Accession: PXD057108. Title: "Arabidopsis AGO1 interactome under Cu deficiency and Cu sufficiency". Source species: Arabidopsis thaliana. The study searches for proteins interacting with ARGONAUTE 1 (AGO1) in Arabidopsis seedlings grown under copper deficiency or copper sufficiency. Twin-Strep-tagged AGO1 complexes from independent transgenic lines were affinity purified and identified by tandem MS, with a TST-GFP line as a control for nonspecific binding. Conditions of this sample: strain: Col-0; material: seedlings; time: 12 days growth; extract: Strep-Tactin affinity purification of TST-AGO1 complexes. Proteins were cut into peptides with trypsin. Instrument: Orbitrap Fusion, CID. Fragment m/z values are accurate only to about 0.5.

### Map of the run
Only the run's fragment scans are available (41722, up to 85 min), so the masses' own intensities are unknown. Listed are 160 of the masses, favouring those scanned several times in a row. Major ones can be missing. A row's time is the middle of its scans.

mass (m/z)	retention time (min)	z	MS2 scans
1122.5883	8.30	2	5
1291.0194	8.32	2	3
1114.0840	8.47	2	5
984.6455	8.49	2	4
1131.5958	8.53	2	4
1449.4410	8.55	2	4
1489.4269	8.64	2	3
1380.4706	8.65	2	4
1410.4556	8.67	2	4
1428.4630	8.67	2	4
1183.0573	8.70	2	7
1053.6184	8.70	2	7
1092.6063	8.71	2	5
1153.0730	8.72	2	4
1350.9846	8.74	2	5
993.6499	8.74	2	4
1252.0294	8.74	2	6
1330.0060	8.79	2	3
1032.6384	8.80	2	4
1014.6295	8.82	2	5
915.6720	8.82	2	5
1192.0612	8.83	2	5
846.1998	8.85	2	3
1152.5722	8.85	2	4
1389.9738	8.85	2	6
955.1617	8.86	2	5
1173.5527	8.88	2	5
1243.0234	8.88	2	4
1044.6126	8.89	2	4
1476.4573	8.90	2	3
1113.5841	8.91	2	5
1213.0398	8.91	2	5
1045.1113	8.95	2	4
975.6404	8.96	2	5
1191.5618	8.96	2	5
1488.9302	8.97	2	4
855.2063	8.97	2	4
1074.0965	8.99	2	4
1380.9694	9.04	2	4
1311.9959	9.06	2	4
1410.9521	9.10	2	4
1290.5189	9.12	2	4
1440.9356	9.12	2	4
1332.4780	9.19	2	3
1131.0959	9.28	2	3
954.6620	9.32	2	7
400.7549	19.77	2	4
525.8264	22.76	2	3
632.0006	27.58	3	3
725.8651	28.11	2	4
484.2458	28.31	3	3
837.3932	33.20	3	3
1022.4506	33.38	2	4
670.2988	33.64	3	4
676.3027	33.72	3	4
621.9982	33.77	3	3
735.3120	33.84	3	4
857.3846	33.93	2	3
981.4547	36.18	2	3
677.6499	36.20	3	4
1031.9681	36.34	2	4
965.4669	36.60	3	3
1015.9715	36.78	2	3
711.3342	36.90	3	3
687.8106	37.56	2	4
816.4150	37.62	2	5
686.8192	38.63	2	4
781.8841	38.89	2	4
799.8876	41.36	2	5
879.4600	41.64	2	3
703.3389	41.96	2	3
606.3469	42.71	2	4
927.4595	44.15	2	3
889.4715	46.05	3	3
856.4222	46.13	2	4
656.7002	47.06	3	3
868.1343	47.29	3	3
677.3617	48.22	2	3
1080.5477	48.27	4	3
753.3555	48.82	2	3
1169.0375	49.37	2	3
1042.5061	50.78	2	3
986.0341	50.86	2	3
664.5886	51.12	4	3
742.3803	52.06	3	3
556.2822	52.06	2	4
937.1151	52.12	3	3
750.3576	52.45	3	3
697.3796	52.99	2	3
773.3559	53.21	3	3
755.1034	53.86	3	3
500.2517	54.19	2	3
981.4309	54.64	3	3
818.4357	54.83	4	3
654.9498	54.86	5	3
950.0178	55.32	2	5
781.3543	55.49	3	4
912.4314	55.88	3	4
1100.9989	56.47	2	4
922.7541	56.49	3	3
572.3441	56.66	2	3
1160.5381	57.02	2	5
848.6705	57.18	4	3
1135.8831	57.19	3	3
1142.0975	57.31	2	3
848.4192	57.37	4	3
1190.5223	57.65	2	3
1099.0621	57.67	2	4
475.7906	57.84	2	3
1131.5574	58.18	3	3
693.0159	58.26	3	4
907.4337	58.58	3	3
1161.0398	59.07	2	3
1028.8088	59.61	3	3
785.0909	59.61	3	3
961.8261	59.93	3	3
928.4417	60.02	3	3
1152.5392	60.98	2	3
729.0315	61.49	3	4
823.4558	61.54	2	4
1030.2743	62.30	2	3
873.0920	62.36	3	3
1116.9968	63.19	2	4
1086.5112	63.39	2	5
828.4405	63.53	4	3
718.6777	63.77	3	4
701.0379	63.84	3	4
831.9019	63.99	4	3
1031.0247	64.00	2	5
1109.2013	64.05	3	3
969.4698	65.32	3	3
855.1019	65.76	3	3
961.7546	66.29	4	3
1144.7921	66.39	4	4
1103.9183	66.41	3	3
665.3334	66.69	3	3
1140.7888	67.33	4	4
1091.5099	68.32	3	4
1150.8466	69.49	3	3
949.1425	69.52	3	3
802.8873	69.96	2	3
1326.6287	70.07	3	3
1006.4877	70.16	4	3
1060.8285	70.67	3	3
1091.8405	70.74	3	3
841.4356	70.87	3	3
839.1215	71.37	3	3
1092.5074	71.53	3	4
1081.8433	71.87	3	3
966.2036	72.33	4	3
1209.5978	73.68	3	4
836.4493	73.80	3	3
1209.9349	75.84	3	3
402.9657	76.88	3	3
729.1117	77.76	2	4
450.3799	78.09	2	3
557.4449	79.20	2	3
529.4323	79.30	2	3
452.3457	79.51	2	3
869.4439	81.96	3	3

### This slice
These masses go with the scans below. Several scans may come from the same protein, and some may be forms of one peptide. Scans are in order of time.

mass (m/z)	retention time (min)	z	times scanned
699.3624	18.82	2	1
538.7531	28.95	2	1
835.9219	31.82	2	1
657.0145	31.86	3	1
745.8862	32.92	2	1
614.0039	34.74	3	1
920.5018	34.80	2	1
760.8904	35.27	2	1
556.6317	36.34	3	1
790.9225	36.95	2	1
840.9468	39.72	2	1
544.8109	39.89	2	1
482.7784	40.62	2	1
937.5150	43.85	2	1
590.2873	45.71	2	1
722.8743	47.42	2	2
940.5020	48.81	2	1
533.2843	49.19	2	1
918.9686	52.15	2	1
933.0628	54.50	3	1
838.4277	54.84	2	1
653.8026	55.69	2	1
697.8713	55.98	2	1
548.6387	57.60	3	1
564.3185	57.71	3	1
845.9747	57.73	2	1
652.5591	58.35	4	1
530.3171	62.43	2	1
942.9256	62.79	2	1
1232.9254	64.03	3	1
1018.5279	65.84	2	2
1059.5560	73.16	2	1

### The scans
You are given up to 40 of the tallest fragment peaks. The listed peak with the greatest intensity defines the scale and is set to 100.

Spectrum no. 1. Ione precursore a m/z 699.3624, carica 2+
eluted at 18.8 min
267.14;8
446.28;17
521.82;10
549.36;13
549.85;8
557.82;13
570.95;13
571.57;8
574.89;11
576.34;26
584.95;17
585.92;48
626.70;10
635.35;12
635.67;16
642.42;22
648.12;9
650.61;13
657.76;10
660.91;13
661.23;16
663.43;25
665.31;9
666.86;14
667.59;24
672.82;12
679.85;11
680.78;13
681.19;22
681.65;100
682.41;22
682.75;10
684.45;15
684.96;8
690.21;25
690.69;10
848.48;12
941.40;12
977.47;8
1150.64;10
Call: LGIHEDSQNRTK
How sure: 99%
From: Heat shock protein 90-2 (HSP90-2, P55737) (or a close relative)
Ions assigned: 848.48 -> y7; 557.82 -> y9 2+; 665.31 -> b6; 1150.64 -> b10; 690.21 -> precursor-H2O 2+

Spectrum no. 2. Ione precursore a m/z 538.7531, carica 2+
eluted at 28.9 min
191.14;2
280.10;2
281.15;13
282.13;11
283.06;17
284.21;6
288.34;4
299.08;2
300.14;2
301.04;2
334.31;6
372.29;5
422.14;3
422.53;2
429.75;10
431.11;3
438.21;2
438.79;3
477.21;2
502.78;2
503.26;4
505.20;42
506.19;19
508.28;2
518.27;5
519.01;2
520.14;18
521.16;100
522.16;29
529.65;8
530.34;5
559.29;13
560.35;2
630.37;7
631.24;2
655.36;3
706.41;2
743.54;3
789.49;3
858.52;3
Call: AFDLAHC[Carbamidomethyl]SR
How sure: 85%
Runners-up: AFDIAHC[Carbamidomethyl]SR (confidence 10%)
These differ only by I and L, which have the same mass.
From: Probable methyltransferase PMT18 (At1g33170, Q9C884) (or a close relative)
Ions assigned, taking the likeliest candidate: 422.14 -> y3; 559.29 -> y4; 280.10 -> y4 2+; 630.37 -> y5; 743.54 -> y6; 372.29 -> y6 2+; 858.52 -> y7; 429.75 -> y7 2+; 503.26 -> y8 2+; 334.31 -> b3; 518.27 -> b5; 655.36 -> b6; 191.14 -> a2; 529.65 -> precursor-H2O 2+; 560.35 -> y4 M+1; 631.24 -> y5 M+1

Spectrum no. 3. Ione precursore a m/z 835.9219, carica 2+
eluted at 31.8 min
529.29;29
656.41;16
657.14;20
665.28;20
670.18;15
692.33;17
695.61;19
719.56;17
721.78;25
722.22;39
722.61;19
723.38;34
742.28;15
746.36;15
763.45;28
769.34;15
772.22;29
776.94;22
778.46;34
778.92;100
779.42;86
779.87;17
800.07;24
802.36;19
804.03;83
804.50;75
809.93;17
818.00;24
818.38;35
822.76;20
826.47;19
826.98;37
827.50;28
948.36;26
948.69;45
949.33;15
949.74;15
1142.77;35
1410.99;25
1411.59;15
Call: VKDADGHPC[Carbamidomethyl]FALVNK
How sure: 90%
From: Ricin B-like lectin EULS3 (EULS3, Q945P1)
Ions assigned: 948.69 -> y8; 1142.77 -> y10; 529.29 -> b5; 1410.99 -> b13; 802.36 -> b8-H2O; 826.98 -> precursor-H2O 2+

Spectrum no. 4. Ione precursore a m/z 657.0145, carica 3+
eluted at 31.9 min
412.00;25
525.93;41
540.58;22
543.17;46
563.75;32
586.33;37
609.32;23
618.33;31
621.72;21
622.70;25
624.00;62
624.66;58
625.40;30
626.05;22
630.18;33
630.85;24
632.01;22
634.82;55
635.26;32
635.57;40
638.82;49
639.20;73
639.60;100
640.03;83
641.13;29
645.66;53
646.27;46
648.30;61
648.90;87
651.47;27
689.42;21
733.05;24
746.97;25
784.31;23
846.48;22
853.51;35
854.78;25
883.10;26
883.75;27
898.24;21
Call: VYSKAEPNYNLTIRDGK with an M+1 precursor
How sure: 40%
From: Ricin B-like lectin EULS3 (EULS3, Q945P1), if the peptide is right
Ions assigned: 689.42 -> y6; 645.66 -> y11 2+; 853.51 -> y15 2+; 624.00 -> y16 3+; 883.10 -> b15 2+; 540.58 -> y9 2+ or y14 3+

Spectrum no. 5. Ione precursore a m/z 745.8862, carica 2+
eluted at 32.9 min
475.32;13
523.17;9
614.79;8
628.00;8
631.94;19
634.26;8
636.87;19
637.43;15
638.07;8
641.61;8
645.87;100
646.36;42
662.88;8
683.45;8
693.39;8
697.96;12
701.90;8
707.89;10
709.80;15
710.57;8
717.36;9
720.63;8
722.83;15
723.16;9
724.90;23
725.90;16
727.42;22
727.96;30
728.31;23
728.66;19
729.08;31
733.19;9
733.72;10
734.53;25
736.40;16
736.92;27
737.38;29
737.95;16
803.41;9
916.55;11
Call: AEPNYNLTIRDGK
How sure: 90%
From: Ricin B-like lectin EULS3 (EULS3, Q945P1)
Ions assigned: 475.32 -> y4; 916.55 -> y8; 645.87 -> y11 2+; 736.92 -> precursor-H2O 2+

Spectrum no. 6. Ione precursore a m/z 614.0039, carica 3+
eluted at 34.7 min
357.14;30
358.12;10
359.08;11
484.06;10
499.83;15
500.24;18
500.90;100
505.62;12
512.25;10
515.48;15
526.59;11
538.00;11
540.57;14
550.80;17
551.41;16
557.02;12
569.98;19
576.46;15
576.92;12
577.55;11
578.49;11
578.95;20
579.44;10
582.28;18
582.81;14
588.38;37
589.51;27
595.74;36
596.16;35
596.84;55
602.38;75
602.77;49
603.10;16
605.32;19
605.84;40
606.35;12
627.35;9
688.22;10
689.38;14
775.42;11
Call: ITSSVHSIVVQTPSGTAR
How sure: 60%
From: Pentatricopeptide repeat (PPR) superfamily protein (At1g64430, Q8VYZ8), if the peptide is right
Ions assigned: 588.38 -> y6; 689.38 -> y7; 512.25 -> b10 2+; 576.46 -> b11 2+ or y17 3+

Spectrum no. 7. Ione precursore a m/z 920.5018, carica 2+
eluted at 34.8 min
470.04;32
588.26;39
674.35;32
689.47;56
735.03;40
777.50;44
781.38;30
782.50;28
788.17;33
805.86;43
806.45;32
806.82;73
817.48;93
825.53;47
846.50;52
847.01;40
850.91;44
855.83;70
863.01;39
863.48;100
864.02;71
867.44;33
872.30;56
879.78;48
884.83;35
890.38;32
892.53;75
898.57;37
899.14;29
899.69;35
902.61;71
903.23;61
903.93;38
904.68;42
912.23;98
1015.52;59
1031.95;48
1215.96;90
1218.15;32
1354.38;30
Call: ITSSVHSIVVQTPSGTAR
How sure: 90%
From: Pentatricopeptide repeat (PPR) superfamily protein (At1g64430, Q8VYZ8)
Ions assigned: 588.26 -> y6; 689.47 -> y7; 817.48 -> y8; 1015.52 -> y10; 1215.96 -> y12; 864.02 -> y17 2+; 825.53 -> b8

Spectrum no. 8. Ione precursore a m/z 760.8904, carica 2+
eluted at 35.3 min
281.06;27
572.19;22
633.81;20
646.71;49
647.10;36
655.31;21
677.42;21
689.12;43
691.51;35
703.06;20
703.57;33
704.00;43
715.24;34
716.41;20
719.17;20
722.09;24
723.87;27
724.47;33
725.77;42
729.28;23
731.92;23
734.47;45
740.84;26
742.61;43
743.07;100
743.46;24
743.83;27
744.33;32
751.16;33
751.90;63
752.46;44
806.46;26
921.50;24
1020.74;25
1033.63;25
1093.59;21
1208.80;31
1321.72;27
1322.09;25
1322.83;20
Call: AKLDTADNQEFLR
How sure: 99%
From: Paired amphipathic helix protein Sin3-like 4 (SNL4, O04539)
Ions assigned: 806.46 -> y6; 921.50 -> y7; 1093.59 -> y9; 1208.80 -> y10; 1321.72 -> y11; 725.77 -> y12 2+; 715.24 -> b7; 751.90 -> precursor-H2O 2+; 716.41 -> b7 M+1

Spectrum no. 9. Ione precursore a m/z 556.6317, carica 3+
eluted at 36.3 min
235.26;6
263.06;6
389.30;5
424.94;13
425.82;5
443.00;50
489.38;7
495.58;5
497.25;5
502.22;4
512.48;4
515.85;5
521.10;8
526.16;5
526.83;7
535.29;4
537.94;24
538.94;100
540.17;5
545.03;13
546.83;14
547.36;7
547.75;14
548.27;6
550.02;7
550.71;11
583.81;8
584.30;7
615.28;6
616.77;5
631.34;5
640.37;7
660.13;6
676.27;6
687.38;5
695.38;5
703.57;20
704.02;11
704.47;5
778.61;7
Call: VYSKAEPNYNLTIR
How sure: 90%
From: Ricin B-like lectin EULS3 (EULS3, Q945P1)
Ions assigned: 389.30 -> y3; 502.22 -> y4; 703.57 -> y12 2+; 263.06 -> b2; 526.83 -> b9 2+; 583.81 -> b10 2+; 640.37 -> b11 2+; 550.71 -> precursor-H2O 3+

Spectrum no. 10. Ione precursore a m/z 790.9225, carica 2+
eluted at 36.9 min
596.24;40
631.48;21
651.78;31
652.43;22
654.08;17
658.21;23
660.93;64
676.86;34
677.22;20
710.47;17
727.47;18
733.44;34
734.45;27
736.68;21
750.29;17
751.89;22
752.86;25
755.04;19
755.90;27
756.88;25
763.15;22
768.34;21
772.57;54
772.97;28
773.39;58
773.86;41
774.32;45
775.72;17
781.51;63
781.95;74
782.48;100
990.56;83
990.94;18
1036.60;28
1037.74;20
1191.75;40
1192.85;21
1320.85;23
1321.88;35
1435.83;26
Call: FIEGGSPYVLKNEK
How sure: 90%
From: hypothetical protein (At1g52510, A0A178W824)
Ions assigned: 631.48 -> y5; 990.56 -> y8; 1191.75 -> y11; 1320.85 -> y12; 660.93 -> y12 2+; 596.24 -> y11 2+ or b11 2+; 781.95 -> precursor-H2O 2+; 1192.85 -> y11 M+1

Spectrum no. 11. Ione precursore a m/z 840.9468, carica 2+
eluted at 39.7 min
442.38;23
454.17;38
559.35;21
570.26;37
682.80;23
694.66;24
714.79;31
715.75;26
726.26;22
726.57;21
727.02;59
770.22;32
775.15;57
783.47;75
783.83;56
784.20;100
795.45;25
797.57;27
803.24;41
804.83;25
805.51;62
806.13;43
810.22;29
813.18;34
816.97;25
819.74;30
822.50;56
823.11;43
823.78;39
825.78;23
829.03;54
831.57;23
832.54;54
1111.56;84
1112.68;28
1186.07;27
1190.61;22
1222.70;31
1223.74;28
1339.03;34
Call: DVKVQPNPDEVAEIK
How sure: 90%
From: Isopentenyl-diphosphate Delta-isomerase II, chloroplastic (IPP2, Q42553)
Ions assigned: 559.35 -> y5; 803.24 -> y7; 1111.56 -> y10; 783.47 -> y14 2+; 442.38 -> b4; 570.26 -> b5; 1112.68 -> y10 M+1

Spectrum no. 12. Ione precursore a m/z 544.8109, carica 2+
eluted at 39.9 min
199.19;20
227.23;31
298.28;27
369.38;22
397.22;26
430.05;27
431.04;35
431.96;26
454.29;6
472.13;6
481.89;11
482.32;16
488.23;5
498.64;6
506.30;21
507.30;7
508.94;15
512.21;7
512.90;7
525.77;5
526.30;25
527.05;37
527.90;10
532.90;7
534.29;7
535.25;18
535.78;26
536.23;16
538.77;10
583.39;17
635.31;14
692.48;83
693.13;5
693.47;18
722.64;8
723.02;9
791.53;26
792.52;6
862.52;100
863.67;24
Call: ILAVGEPAYR
How sure: 99%
From: Pentatricopeptide repeat (PPR) superfamily protein (At1g64430, Q8VYZ8)
Ions assigned: 506.30 -> y4; 635.31 -> y5; 692.48 -> y6; 791.53 -> y7; 862.52 -> y8; 227.23 -> b2; 298.28 -> b3; 397.22 -> b4; 454.29 -> b5; 583.39 -> b6; 199.19 -> a2; 369.38 -> a4; 535.78 -> precursor-H2O 2+; 507.30 -> y4 M+1; 792.52 -> y7 M+1; 863.67 -> y8 M+1

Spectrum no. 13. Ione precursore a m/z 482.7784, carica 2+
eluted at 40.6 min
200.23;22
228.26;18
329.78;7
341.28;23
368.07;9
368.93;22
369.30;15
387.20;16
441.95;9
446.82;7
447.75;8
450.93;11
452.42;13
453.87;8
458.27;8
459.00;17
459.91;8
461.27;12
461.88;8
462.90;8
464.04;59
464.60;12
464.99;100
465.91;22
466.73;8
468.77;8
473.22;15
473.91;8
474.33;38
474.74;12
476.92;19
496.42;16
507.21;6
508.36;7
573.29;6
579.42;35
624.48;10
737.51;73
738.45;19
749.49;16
Call: no peptide assigned

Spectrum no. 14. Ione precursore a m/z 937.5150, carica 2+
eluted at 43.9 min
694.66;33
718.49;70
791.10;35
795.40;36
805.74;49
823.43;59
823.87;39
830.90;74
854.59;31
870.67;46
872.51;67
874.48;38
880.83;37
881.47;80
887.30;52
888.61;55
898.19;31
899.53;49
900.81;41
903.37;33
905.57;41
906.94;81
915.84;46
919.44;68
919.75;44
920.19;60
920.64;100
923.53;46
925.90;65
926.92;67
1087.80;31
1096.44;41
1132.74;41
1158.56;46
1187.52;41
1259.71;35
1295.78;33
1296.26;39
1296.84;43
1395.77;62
Call: ITHKVYFDISVGNPVGK
How sure: 90%
From: Photosynthetic NDH subunit of lumenal location 5, chloroplastic (PNSL5, Q9ASS6)
Ions assigned: 870.67 -> y9; 1132.74 -> y11; 1295.78 -> y12

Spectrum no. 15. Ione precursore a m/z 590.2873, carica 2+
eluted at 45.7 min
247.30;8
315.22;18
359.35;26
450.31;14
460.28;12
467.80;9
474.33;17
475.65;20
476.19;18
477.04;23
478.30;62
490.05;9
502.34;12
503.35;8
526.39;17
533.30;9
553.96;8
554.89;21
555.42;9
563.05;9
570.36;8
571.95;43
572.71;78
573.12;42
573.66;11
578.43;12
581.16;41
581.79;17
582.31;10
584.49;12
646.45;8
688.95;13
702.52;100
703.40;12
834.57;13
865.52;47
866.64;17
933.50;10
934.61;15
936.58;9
Call: GADAYIDDIAR
How sure: 98%
From: Probable methyltransferase PMT18 (At1g33170, Q9C884) (or a close relative)
Ions assigned: 359.35 -> y3; 474.33 -> y4; 702.52 -> y6; 865.52 -> y7; 936.58 -> y8; 526.39 -> y9 2+; 315.22 -> b4; 478.30 -> b5; 934.61 -> b9; 460.28 -> b5-H2O; 450.31 -> a5; 581.16 -> precursor-H2O 2+; 703.40 -> y6 M+1; 866.64 -> y7 M+1

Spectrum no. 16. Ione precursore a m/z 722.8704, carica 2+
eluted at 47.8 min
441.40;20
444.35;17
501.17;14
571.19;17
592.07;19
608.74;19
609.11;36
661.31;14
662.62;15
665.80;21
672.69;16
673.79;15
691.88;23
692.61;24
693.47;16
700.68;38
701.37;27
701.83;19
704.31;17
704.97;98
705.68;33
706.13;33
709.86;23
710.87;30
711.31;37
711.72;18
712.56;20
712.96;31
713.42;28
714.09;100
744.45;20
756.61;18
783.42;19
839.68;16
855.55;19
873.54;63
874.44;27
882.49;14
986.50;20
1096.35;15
Call: ESELIQ[Deamidated]DNALGVR
How sure: 40%
From: Isopentenyl-diphosphate Delta-isomerase II, chloroplastic (IPP2, Q42553), if the peptide is right
Ions assigned: 444.35 -> y4; 744.45 -> y7; 873.54 -> y8; 986.50 -> y9; 701.37 -> b6; 855.55 -> y8-H2O; 714.09 -> precursor-H2O 2+; 874.44 -> y8 M+1

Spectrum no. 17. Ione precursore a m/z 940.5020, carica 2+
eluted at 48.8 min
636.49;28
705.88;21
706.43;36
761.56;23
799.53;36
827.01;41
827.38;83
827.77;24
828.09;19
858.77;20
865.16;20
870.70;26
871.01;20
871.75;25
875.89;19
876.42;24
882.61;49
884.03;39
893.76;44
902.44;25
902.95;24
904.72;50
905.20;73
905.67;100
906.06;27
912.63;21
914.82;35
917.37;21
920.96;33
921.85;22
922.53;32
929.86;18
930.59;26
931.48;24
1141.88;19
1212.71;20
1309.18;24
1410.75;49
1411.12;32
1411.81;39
Call: IINEPTAASLAYGFERK
How sure: 99%
From: Heat shock 70 kDa protein 7, chloroplastic (HSP70-7, Q9LTX9)
Ions assigned: 636.49 -> y5; 799.53 -> y6; 870.70 -> y7; 1141.88 -> y10; 1212.71 -> y11; 1410.75 -> y13; 884.03 -> y16 2+

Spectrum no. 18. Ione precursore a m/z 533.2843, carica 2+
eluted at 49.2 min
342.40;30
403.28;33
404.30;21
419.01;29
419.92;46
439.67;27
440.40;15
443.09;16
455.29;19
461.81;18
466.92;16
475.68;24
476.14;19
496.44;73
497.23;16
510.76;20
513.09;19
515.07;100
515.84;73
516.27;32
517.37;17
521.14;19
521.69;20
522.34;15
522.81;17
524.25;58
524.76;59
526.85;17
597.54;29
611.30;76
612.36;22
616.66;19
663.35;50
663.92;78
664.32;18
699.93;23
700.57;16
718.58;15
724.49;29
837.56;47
Call: IDLIDSYAR
How sure: 99%
From: Pentatricopeptide repeat (PPR) superfamily protein (At1g64430, Q8VYZ8)
Ions assigned: 496.44 -> y4; 611.30 -> y5; 724.49 -> y6; 837.56 -> y7; 342.40 -> b3; 455.29 -> b4; 524.76 -> precursor-H2O 2+; 612.36 -> y5 M+1

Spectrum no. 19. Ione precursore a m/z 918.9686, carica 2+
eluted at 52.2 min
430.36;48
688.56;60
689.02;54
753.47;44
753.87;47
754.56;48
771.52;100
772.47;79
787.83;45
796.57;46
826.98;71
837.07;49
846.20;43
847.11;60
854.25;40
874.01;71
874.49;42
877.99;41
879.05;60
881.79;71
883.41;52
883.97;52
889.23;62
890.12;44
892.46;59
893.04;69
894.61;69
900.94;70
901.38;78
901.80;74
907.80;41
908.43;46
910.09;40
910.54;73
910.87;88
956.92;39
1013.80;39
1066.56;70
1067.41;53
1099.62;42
Call: GKFEELC[Carbamidomethyl]SDLLDRVR
How sure: 90%
From: Heat shock 70 kDa protein 7, chloroplastic (HSP70-7, Q9LTX9)
Ions assigned: 430.36 -> y3; 771.52 -> y6; 688.56 -> y11 2+; 1066.56 -> b9; 910.09 -> precursor-H2O 2+; 1067.41 -> b9 M+1

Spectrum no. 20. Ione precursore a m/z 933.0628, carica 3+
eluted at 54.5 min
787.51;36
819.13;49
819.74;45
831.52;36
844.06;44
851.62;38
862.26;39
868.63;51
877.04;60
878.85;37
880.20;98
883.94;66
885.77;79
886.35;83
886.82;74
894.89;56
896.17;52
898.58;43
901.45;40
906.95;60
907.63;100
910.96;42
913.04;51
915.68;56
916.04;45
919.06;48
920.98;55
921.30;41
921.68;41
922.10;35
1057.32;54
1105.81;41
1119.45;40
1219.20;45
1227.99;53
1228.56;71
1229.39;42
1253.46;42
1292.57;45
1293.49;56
Call: unknown

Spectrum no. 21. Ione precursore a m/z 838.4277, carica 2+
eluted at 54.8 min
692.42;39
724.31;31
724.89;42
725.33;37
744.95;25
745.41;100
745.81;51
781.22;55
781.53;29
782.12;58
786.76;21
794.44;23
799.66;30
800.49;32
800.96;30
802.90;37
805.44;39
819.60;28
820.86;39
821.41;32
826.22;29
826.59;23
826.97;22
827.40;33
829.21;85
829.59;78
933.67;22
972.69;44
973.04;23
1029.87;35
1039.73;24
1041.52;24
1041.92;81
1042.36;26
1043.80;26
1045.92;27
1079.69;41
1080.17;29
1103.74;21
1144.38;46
Call: ADAGEEGLKLSPWFR
How sure: 90%
From: Isopentenyl-diphosphate Delta-isomerase II, chloroplastic (IPP2, Q42553)
Ions assigned: 692.42 -> y5; 805.44 -> y6; 933.67 -> y7; 1103.74 -> y9; 745.41 -> y13 2+; 802.90 -> y14 2+; 829.21 -> precursor-H2O 2+

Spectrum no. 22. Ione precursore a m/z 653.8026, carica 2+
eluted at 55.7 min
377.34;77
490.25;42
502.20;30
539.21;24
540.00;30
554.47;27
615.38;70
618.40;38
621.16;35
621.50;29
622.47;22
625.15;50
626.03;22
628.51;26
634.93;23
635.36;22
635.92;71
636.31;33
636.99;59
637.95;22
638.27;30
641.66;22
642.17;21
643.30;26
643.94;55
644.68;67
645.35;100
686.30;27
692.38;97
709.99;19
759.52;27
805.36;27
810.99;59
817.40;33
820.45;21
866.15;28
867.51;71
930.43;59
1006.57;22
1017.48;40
Call: DADEALAMISDR
How sure: 99%
From: Pentatricopeptide repeat (PPR) superfamily protein (At1g64430, Q8VYZ8)
Ions assigned: 377.34 -> y3; 490.25 -> y4; 692.38 -> y6; 805.36 -> y7; 502.20 -> b5; 615.38 -> b6; 686.30 -> b7; 817.40 -> b8; 930.43 -> b9; 1017.48 -> b10; 644.68 -> precursor-H2O 2+

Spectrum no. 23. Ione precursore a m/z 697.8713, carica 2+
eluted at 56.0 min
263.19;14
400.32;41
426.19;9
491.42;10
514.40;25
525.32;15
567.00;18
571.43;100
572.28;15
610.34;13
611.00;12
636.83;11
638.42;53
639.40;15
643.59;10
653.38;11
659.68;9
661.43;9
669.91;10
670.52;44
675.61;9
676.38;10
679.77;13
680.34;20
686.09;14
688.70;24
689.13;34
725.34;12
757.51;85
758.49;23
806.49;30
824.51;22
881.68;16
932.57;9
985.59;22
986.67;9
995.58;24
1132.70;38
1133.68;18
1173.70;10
Call: VYFDISVGNPVGK
How sure: 99%
From: Photosynthetic NDH subunit of lumenal location 5, chloroplastic (PNSL5, Q9ASS6)
Ions assigned: 400.32 -> y4; 514.40 -> y5; 571.43 -> y6; 670.52 -> y7; 757.51 -> y8; 985.59 -> y10; 1132.70 -> y11; 567.00 -> y11 2+; 263.19 -> b2; 525.32 -> b4; 638.42 -> b5; 725.34 -> b6; 824.51 -> b7; 881.68 -> b8; 995.58 -> b9; 806.49 -> b7-H2O; 1173.70 -> b11-H2O; 610.34 -> a5; 689.13 -> precursor-H2O 2+; 572.28 -> y6 M+1; 639.40 -> b5 M+1; 758.49 -> y8 M+1; 986.67 -> y10 M+1; 1133.68 -> y11 M+1

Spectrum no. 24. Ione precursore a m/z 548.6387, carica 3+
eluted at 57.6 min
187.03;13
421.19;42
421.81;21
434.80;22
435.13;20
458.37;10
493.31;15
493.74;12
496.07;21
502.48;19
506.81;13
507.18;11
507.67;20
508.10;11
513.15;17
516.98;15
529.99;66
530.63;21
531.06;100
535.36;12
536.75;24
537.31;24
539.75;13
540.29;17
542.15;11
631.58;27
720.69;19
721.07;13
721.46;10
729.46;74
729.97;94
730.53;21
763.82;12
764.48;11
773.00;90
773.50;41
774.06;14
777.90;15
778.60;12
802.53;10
Call: VSDQDLAKGVETLLR
How sure: 99%
From: SWIB complex BAF60b domain-containing protein (At4g22360, Q93YR5)
Ions assigned: 502.48 -> y4; 631.58 -> y5; 773.00 -> y14 2+; 187.03 -> b2; 507.67 -> b10 2+; 729.46 -> b7 or y13 2+

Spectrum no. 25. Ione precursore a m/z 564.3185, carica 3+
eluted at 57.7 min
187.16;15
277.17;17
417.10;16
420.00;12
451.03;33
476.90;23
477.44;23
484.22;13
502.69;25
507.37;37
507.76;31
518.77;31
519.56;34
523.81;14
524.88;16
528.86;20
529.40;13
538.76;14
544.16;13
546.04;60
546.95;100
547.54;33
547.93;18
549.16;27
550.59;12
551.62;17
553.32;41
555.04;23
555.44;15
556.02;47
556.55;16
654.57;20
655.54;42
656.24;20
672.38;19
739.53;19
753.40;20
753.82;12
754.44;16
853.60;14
Call: VSPELEVVVGEPALPR
How sure: 90%
From: SWIB complex BAF60b domain-containing protein (At4g22360, Q93YR5)
Ions assigned: 553.32 -> y5; 739.53 -> y7; 420.00 -> y8 2+; 518.77 -> y10 2+; 753.40 -> y14 2+; 187.16 -> b2; 655.54 -> b6; 853.60 -> b8; 476.90 -> b9 2+

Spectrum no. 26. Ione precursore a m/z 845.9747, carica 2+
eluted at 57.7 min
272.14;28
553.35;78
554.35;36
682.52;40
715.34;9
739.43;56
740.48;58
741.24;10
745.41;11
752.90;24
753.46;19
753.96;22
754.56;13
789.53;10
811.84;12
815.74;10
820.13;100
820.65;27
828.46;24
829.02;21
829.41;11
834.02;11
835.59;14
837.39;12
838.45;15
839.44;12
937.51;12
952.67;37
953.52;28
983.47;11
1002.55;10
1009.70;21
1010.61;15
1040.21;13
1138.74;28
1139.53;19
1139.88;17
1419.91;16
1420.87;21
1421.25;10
Call: VSPELEVVVGEPALPR
How sure: 90%
From: SWIB complex BAF60b domain-containing protein (At4g22360, Q93YR5)
Ions assigned: 553.35 -> y5; 682.52 -> y6; 739.43 -> y7; 838.45 -> y8; 754.56 -> b7; 952.67 -> b9; 1009.70 -> b10; 1138.74 -> b11; 1419.91 -> b14; 820.65 -> y8-H2O; 835.59 -> b8-H2O; 837.39 -> precursor-H2O 2+; 554.35 -> y5 M+1; 953.52 -> b9 M+1; 1010.61 -> b10 M+1

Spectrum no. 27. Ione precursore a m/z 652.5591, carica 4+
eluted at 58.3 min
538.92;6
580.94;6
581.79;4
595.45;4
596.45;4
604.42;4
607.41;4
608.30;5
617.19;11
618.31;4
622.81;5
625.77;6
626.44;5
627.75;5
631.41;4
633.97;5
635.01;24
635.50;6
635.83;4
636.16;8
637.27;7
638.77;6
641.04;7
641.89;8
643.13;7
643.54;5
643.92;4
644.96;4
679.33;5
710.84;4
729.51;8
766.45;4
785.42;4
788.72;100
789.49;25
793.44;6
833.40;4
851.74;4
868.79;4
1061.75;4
Call: LMFEDEC[Carbamidomethyl]ILVDETDRVVGHDSK
How sure: 90%
From: Isopentenyl-diphosphate Delta-isomerase II, chloroplastic (IPP2, Q42553)
Ions assigned: 679.33 -> y12 2+; 785.42 -> y14 2+; 788.72 -> y20 3+

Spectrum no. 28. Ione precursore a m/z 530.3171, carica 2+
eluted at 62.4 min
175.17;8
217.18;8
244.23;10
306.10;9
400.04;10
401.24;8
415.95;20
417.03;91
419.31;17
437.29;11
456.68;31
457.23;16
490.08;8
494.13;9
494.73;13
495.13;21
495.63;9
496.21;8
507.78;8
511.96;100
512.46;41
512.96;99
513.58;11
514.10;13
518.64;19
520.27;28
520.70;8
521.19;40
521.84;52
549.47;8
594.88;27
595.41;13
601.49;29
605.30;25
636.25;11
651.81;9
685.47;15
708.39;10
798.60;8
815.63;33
Call: ELVLSVLMR
How sure: 99%
From: Histone-lysine N-methyltransferase, H3 lysine-9 specific SUVH1 (SUVH1, Q9FF80)
Ions assigned: 175.17 -> y1; 306.10 -> y2; 419.31 -> y3; 605.30 -> y5; 437.29 -> b4-H2O; 521.19 -> precursor-H2O 2+

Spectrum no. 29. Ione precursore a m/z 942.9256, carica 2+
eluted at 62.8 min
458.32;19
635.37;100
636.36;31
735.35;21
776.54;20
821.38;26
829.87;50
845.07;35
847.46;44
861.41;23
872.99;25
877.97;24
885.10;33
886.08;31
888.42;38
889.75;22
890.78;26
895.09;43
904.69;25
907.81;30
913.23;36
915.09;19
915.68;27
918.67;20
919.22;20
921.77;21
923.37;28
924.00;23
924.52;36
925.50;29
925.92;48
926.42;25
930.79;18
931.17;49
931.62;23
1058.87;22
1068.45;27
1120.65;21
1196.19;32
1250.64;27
Call: LMFEDEC[Carbamidomethyl]ILVDETDR
How sure: 90%
From: Isopentenyl-diphosphate Delta-isomerase II, chloroplastic (IPP2, Q42553)
Ions assigned: 635.37 -> y5; 847.46 -> y7; 1120.65 -> y9; 1250.64 -> b10

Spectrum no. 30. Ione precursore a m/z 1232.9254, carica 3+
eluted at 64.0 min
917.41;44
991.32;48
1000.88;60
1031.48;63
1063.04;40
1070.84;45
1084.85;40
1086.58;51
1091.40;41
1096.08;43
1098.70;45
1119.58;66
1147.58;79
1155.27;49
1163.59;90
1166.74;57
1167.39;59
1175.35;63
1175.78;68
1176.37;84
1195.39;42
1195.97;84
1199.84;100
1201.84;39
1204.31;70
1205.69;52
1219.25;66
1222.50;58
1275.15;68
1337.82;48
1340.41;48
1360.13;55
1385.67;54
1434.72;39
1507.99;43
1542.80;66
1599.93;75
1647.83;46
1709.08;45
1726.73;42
Call: STFYNANEGYLDQDTGSFGAEIFIVKPAQQQEK with an M+1 precursor
How sure: 25%
Runners-up: STFYNANEGYLDQDTGSFGAEIFIVKPAQQ[Deamidated]QEK (confidence 10%); STFYNANEGYLDQDTGSFGAEIFIVKPAQQQ[Deamidated]EK (confidence 10%); STFYNANEGYLDQDTGSFGAEIFIVKPAQ[Deamidated]QQEK (confidence 10%)
From: TRAF-like family protein (At5g26280, A0A1P8BA53), if the peptide is right
Ions assigned, taking the likeliest candidate: 917.41 -> y16 2+; 1275.15 -> y23 2+; 1385.67 -> y25 2+; 1147.58 -> b10; 1434.72 -> b26 2+

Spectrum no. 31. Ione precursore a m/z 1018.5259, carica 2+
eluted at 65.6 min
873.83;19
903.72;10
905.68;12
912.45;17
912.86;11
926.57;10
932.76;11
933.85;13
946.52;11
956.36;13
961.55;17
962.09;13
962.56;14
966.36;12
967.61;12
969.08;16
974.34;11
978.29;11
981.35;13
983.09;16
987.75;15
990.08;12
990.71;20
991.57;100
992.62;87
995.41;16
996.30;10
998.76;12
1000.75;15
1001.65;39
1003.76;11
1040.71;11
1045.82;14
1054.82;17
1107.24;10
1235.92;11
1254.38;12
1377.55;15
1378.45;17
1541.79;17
Call: IVIGLYGDDVPQ[Deamidated]TVENFR
How sure: 35%
Runners-up: IVIGLYGDDVPQTVEN[Deamidated]FR (confidence 30%)
The fragments leave the site open.
From: Photosynthetic NDH subunit of lumenal location 5, chloroplastic (PNSL5, Q9ASS6), if the peptide is right
Ions assigned, taking the likeliest candidate: 991.57 -> y8; 1377.55 -> y12; 962.09 -> y17 2+; 946.52 -> b9

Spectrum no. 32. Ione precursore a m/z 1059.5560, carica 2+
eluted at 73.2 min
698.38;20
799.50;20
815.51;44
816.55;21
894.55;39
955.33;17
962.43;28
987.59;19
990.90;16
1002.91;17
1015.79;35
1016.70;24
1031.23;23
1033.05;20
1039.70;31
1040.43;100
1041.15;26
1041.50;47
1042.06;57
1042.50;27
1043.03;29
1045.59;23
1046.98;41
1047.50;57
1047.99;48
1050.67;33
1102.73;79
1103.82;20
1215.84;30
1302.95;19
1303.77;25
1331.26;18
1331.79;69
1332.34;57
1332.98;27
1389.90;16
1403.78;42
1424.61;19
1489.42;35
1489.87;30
Call: QSDPSSLTSLSSIVQQLEAK
How sure: 90%
From: SWIB complex BAF60b domain-containing protein (At4g22360, Q93YR5)
Ions assigned: 815.51 -> y7; 1015.79 -> y9; 1102.73 -> y10; 1215.84 -> y11; 1302.95 -> y12; 1403.78 -> y13; 894.55 -> y17 2+; 1303.77 -> b13; 698.38 -> b7-NH3; 799.50 -> b8-NH3; 1050.67 -> precursor-H2O 2+; 1103.82 -> y10 M+1

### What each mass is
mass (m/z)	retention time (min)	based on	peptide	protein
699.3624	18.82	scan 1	LGIHEDSQNRTK	HSP90-2 (or a close relative)
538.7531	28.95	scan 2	AFDLAHC[Carbamidomethyl]SR	At1g33170 (or a close relative)
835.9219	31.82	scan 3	VKDADGHPC[Carbamidomethyl]FALVNK	EULS3
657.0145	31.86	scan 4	VYSKAEPNYNLTIRDGK with an M+1 precursor (only a guess)	EULS3, if the peptide is right
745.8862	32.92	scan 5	AEPNYNLTIRDGK	EULS3
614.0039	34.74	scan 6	ITSSVHSIVVQTPSGTAR (uncertain)	Pentatricopeptide repeat (PPR) superfamily protein (Q8VYZ8), if the peptide is right
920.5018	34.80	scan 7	ITSSVHSIVVQTPSGTAR	Pentatricopeptide repeat (PPR) superfamily protein (Q8VYZ8)
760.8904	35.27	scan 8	AKLDTADNQEFLR	SNL4
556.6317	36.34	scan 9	VYSKAEPNYNLTIR	EULS3
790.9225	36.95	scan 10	FIEGGSPYVLKNEK	hypothetical protein (A0A178W824)
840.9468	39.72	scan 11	DVKVQPNPDEVAEIK	IPP2
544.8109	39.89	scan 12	ILAVGEPAYR	Pentatricopeptide repeat (PPR) superfamily protein (Q8VYZ8)
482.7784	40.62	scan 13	not assigned	-
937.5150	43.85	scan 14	ITHKVYFDISVGNPVGK	PNSL5
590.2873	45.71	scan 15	GADAYIDDIAR	At1g33170 (or a close relative)
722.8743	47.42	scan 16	ESELIQ[Deamidated]DNALGVR (only a guess)	IPP2, if the peptide is right
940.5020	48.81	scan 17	IINEPTAASLAYGFERK	HSP70-7
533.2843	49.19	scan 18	IDLIDSYAR	Pentatricopeptide repeat (PPR) superfamily protein (Q8VYZ8)
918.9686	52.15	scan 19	GKFEELC[Carbamidomethyl]SDLLDRVR	HSP70-7
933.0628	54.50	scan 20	not assigned	-
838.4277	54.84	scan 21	ADAGEEGLKLSPWFR	IPP2
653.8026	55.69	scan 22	DADEALAMISDR	Pentatricopeptide repeat (PPR) superfamily protein (Q8VYZ8)
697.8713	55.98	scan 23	VYFDISVGNPVGK	PNSL5
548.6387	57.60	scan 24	VSDQDLAKGVETLLR	SWIB complex BAF60b domain-containing protein (Q93YR5)
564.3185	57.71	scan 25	VSPELEVVVGEPALPR	SWIB complex BAF60b domain-containing protein (Q93YR5)
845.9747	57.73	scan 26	VSPELEVVVGEPALPR	SWIB complex BAF60b domain-containing protein (Q93YR5)
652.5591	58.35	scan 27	LMFEDEC[Carbamidomethyl]ILVDETDRVVGHDSK	IPP2
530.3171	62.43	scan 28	ELVLSVLMR	SUVH1
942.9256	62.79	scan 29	LMFEDEC[Carbamidomethyl]ILVDETDR	IPP2
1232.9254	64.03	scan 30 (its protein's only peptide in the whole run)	STFYNANEGYLDQDTGSFGAEIFIVKPAQQQEK with an M+1 precursor (only a guess)	TRAF-like family protein (A0A1P8BA53), if the peptide is right (rests on one peptide)
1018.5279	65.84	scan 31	IVIGLYGDDVPQ[Deamidated]TVENFR (only a guess)	PNSL5, if the peptide is right
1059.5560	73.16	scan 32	QSDPSSLTSLSSIVQQLEAK	SWIB complex BAF60b domain-containing protein (Q93YR5)

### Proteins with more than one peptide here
- Scans 2 and 15: 2 peptides of Probable methyltransferase PMT18 (At1g33170, Q9C884). These scans cover residues 213-223 and 295-303 of its 639 residues. Each could also come from a close relative.
- Scans 3, 5 and 9: 3 peptides of Ricin B-like lectin EULS3 (EULS3, Q945P1). These scans cover residues 171-187 and 212-226 of its 317 residues. Scan 4 may belong here too.
- Scans 7, 12, 18 and 22: 4 peptides of Pentatricopeptide repeat (PPR) superfamily protein (At1g64430, Q8VYZ8). These scans cover residues 84-95, 262-279, 459-468 and 489-497 of its 559 residues. Scan 6 may belong here too.
- Scans 11, 21, 27 and 29: 4 peptides of Isopentenyl-diphosphate Delta-isomerase II, chloroplastic (IPP2, Q42553). These scans cover residues 67-88, 211-225 and 239-253 of its 284 residues. Scan 16 may belong here too.
- Scans 14 and 23: 2 peptides of Photosynthetic NDH subunit of lumenal location 5, chloroplastic (PNSL5, Q9ASS6). These scans cover residues 88-104 of its 259 residues. Scan 31 may belong here too.
- Scans 17 and 19: 2 peptides of Heat shock 70 kDa protein 7, chloroplastic (HSP70-7, Q9LTX9). These scans cover residues 244-260 and 374-388 of its 718 residues.
- Scans 24, 25, 26 and 32: 3 peptides of SWIB complex BAF60b domain-containing protein (At4g22360, Q93YR5). These scans cover residues 2-36 and 203-218 of its 385 residues.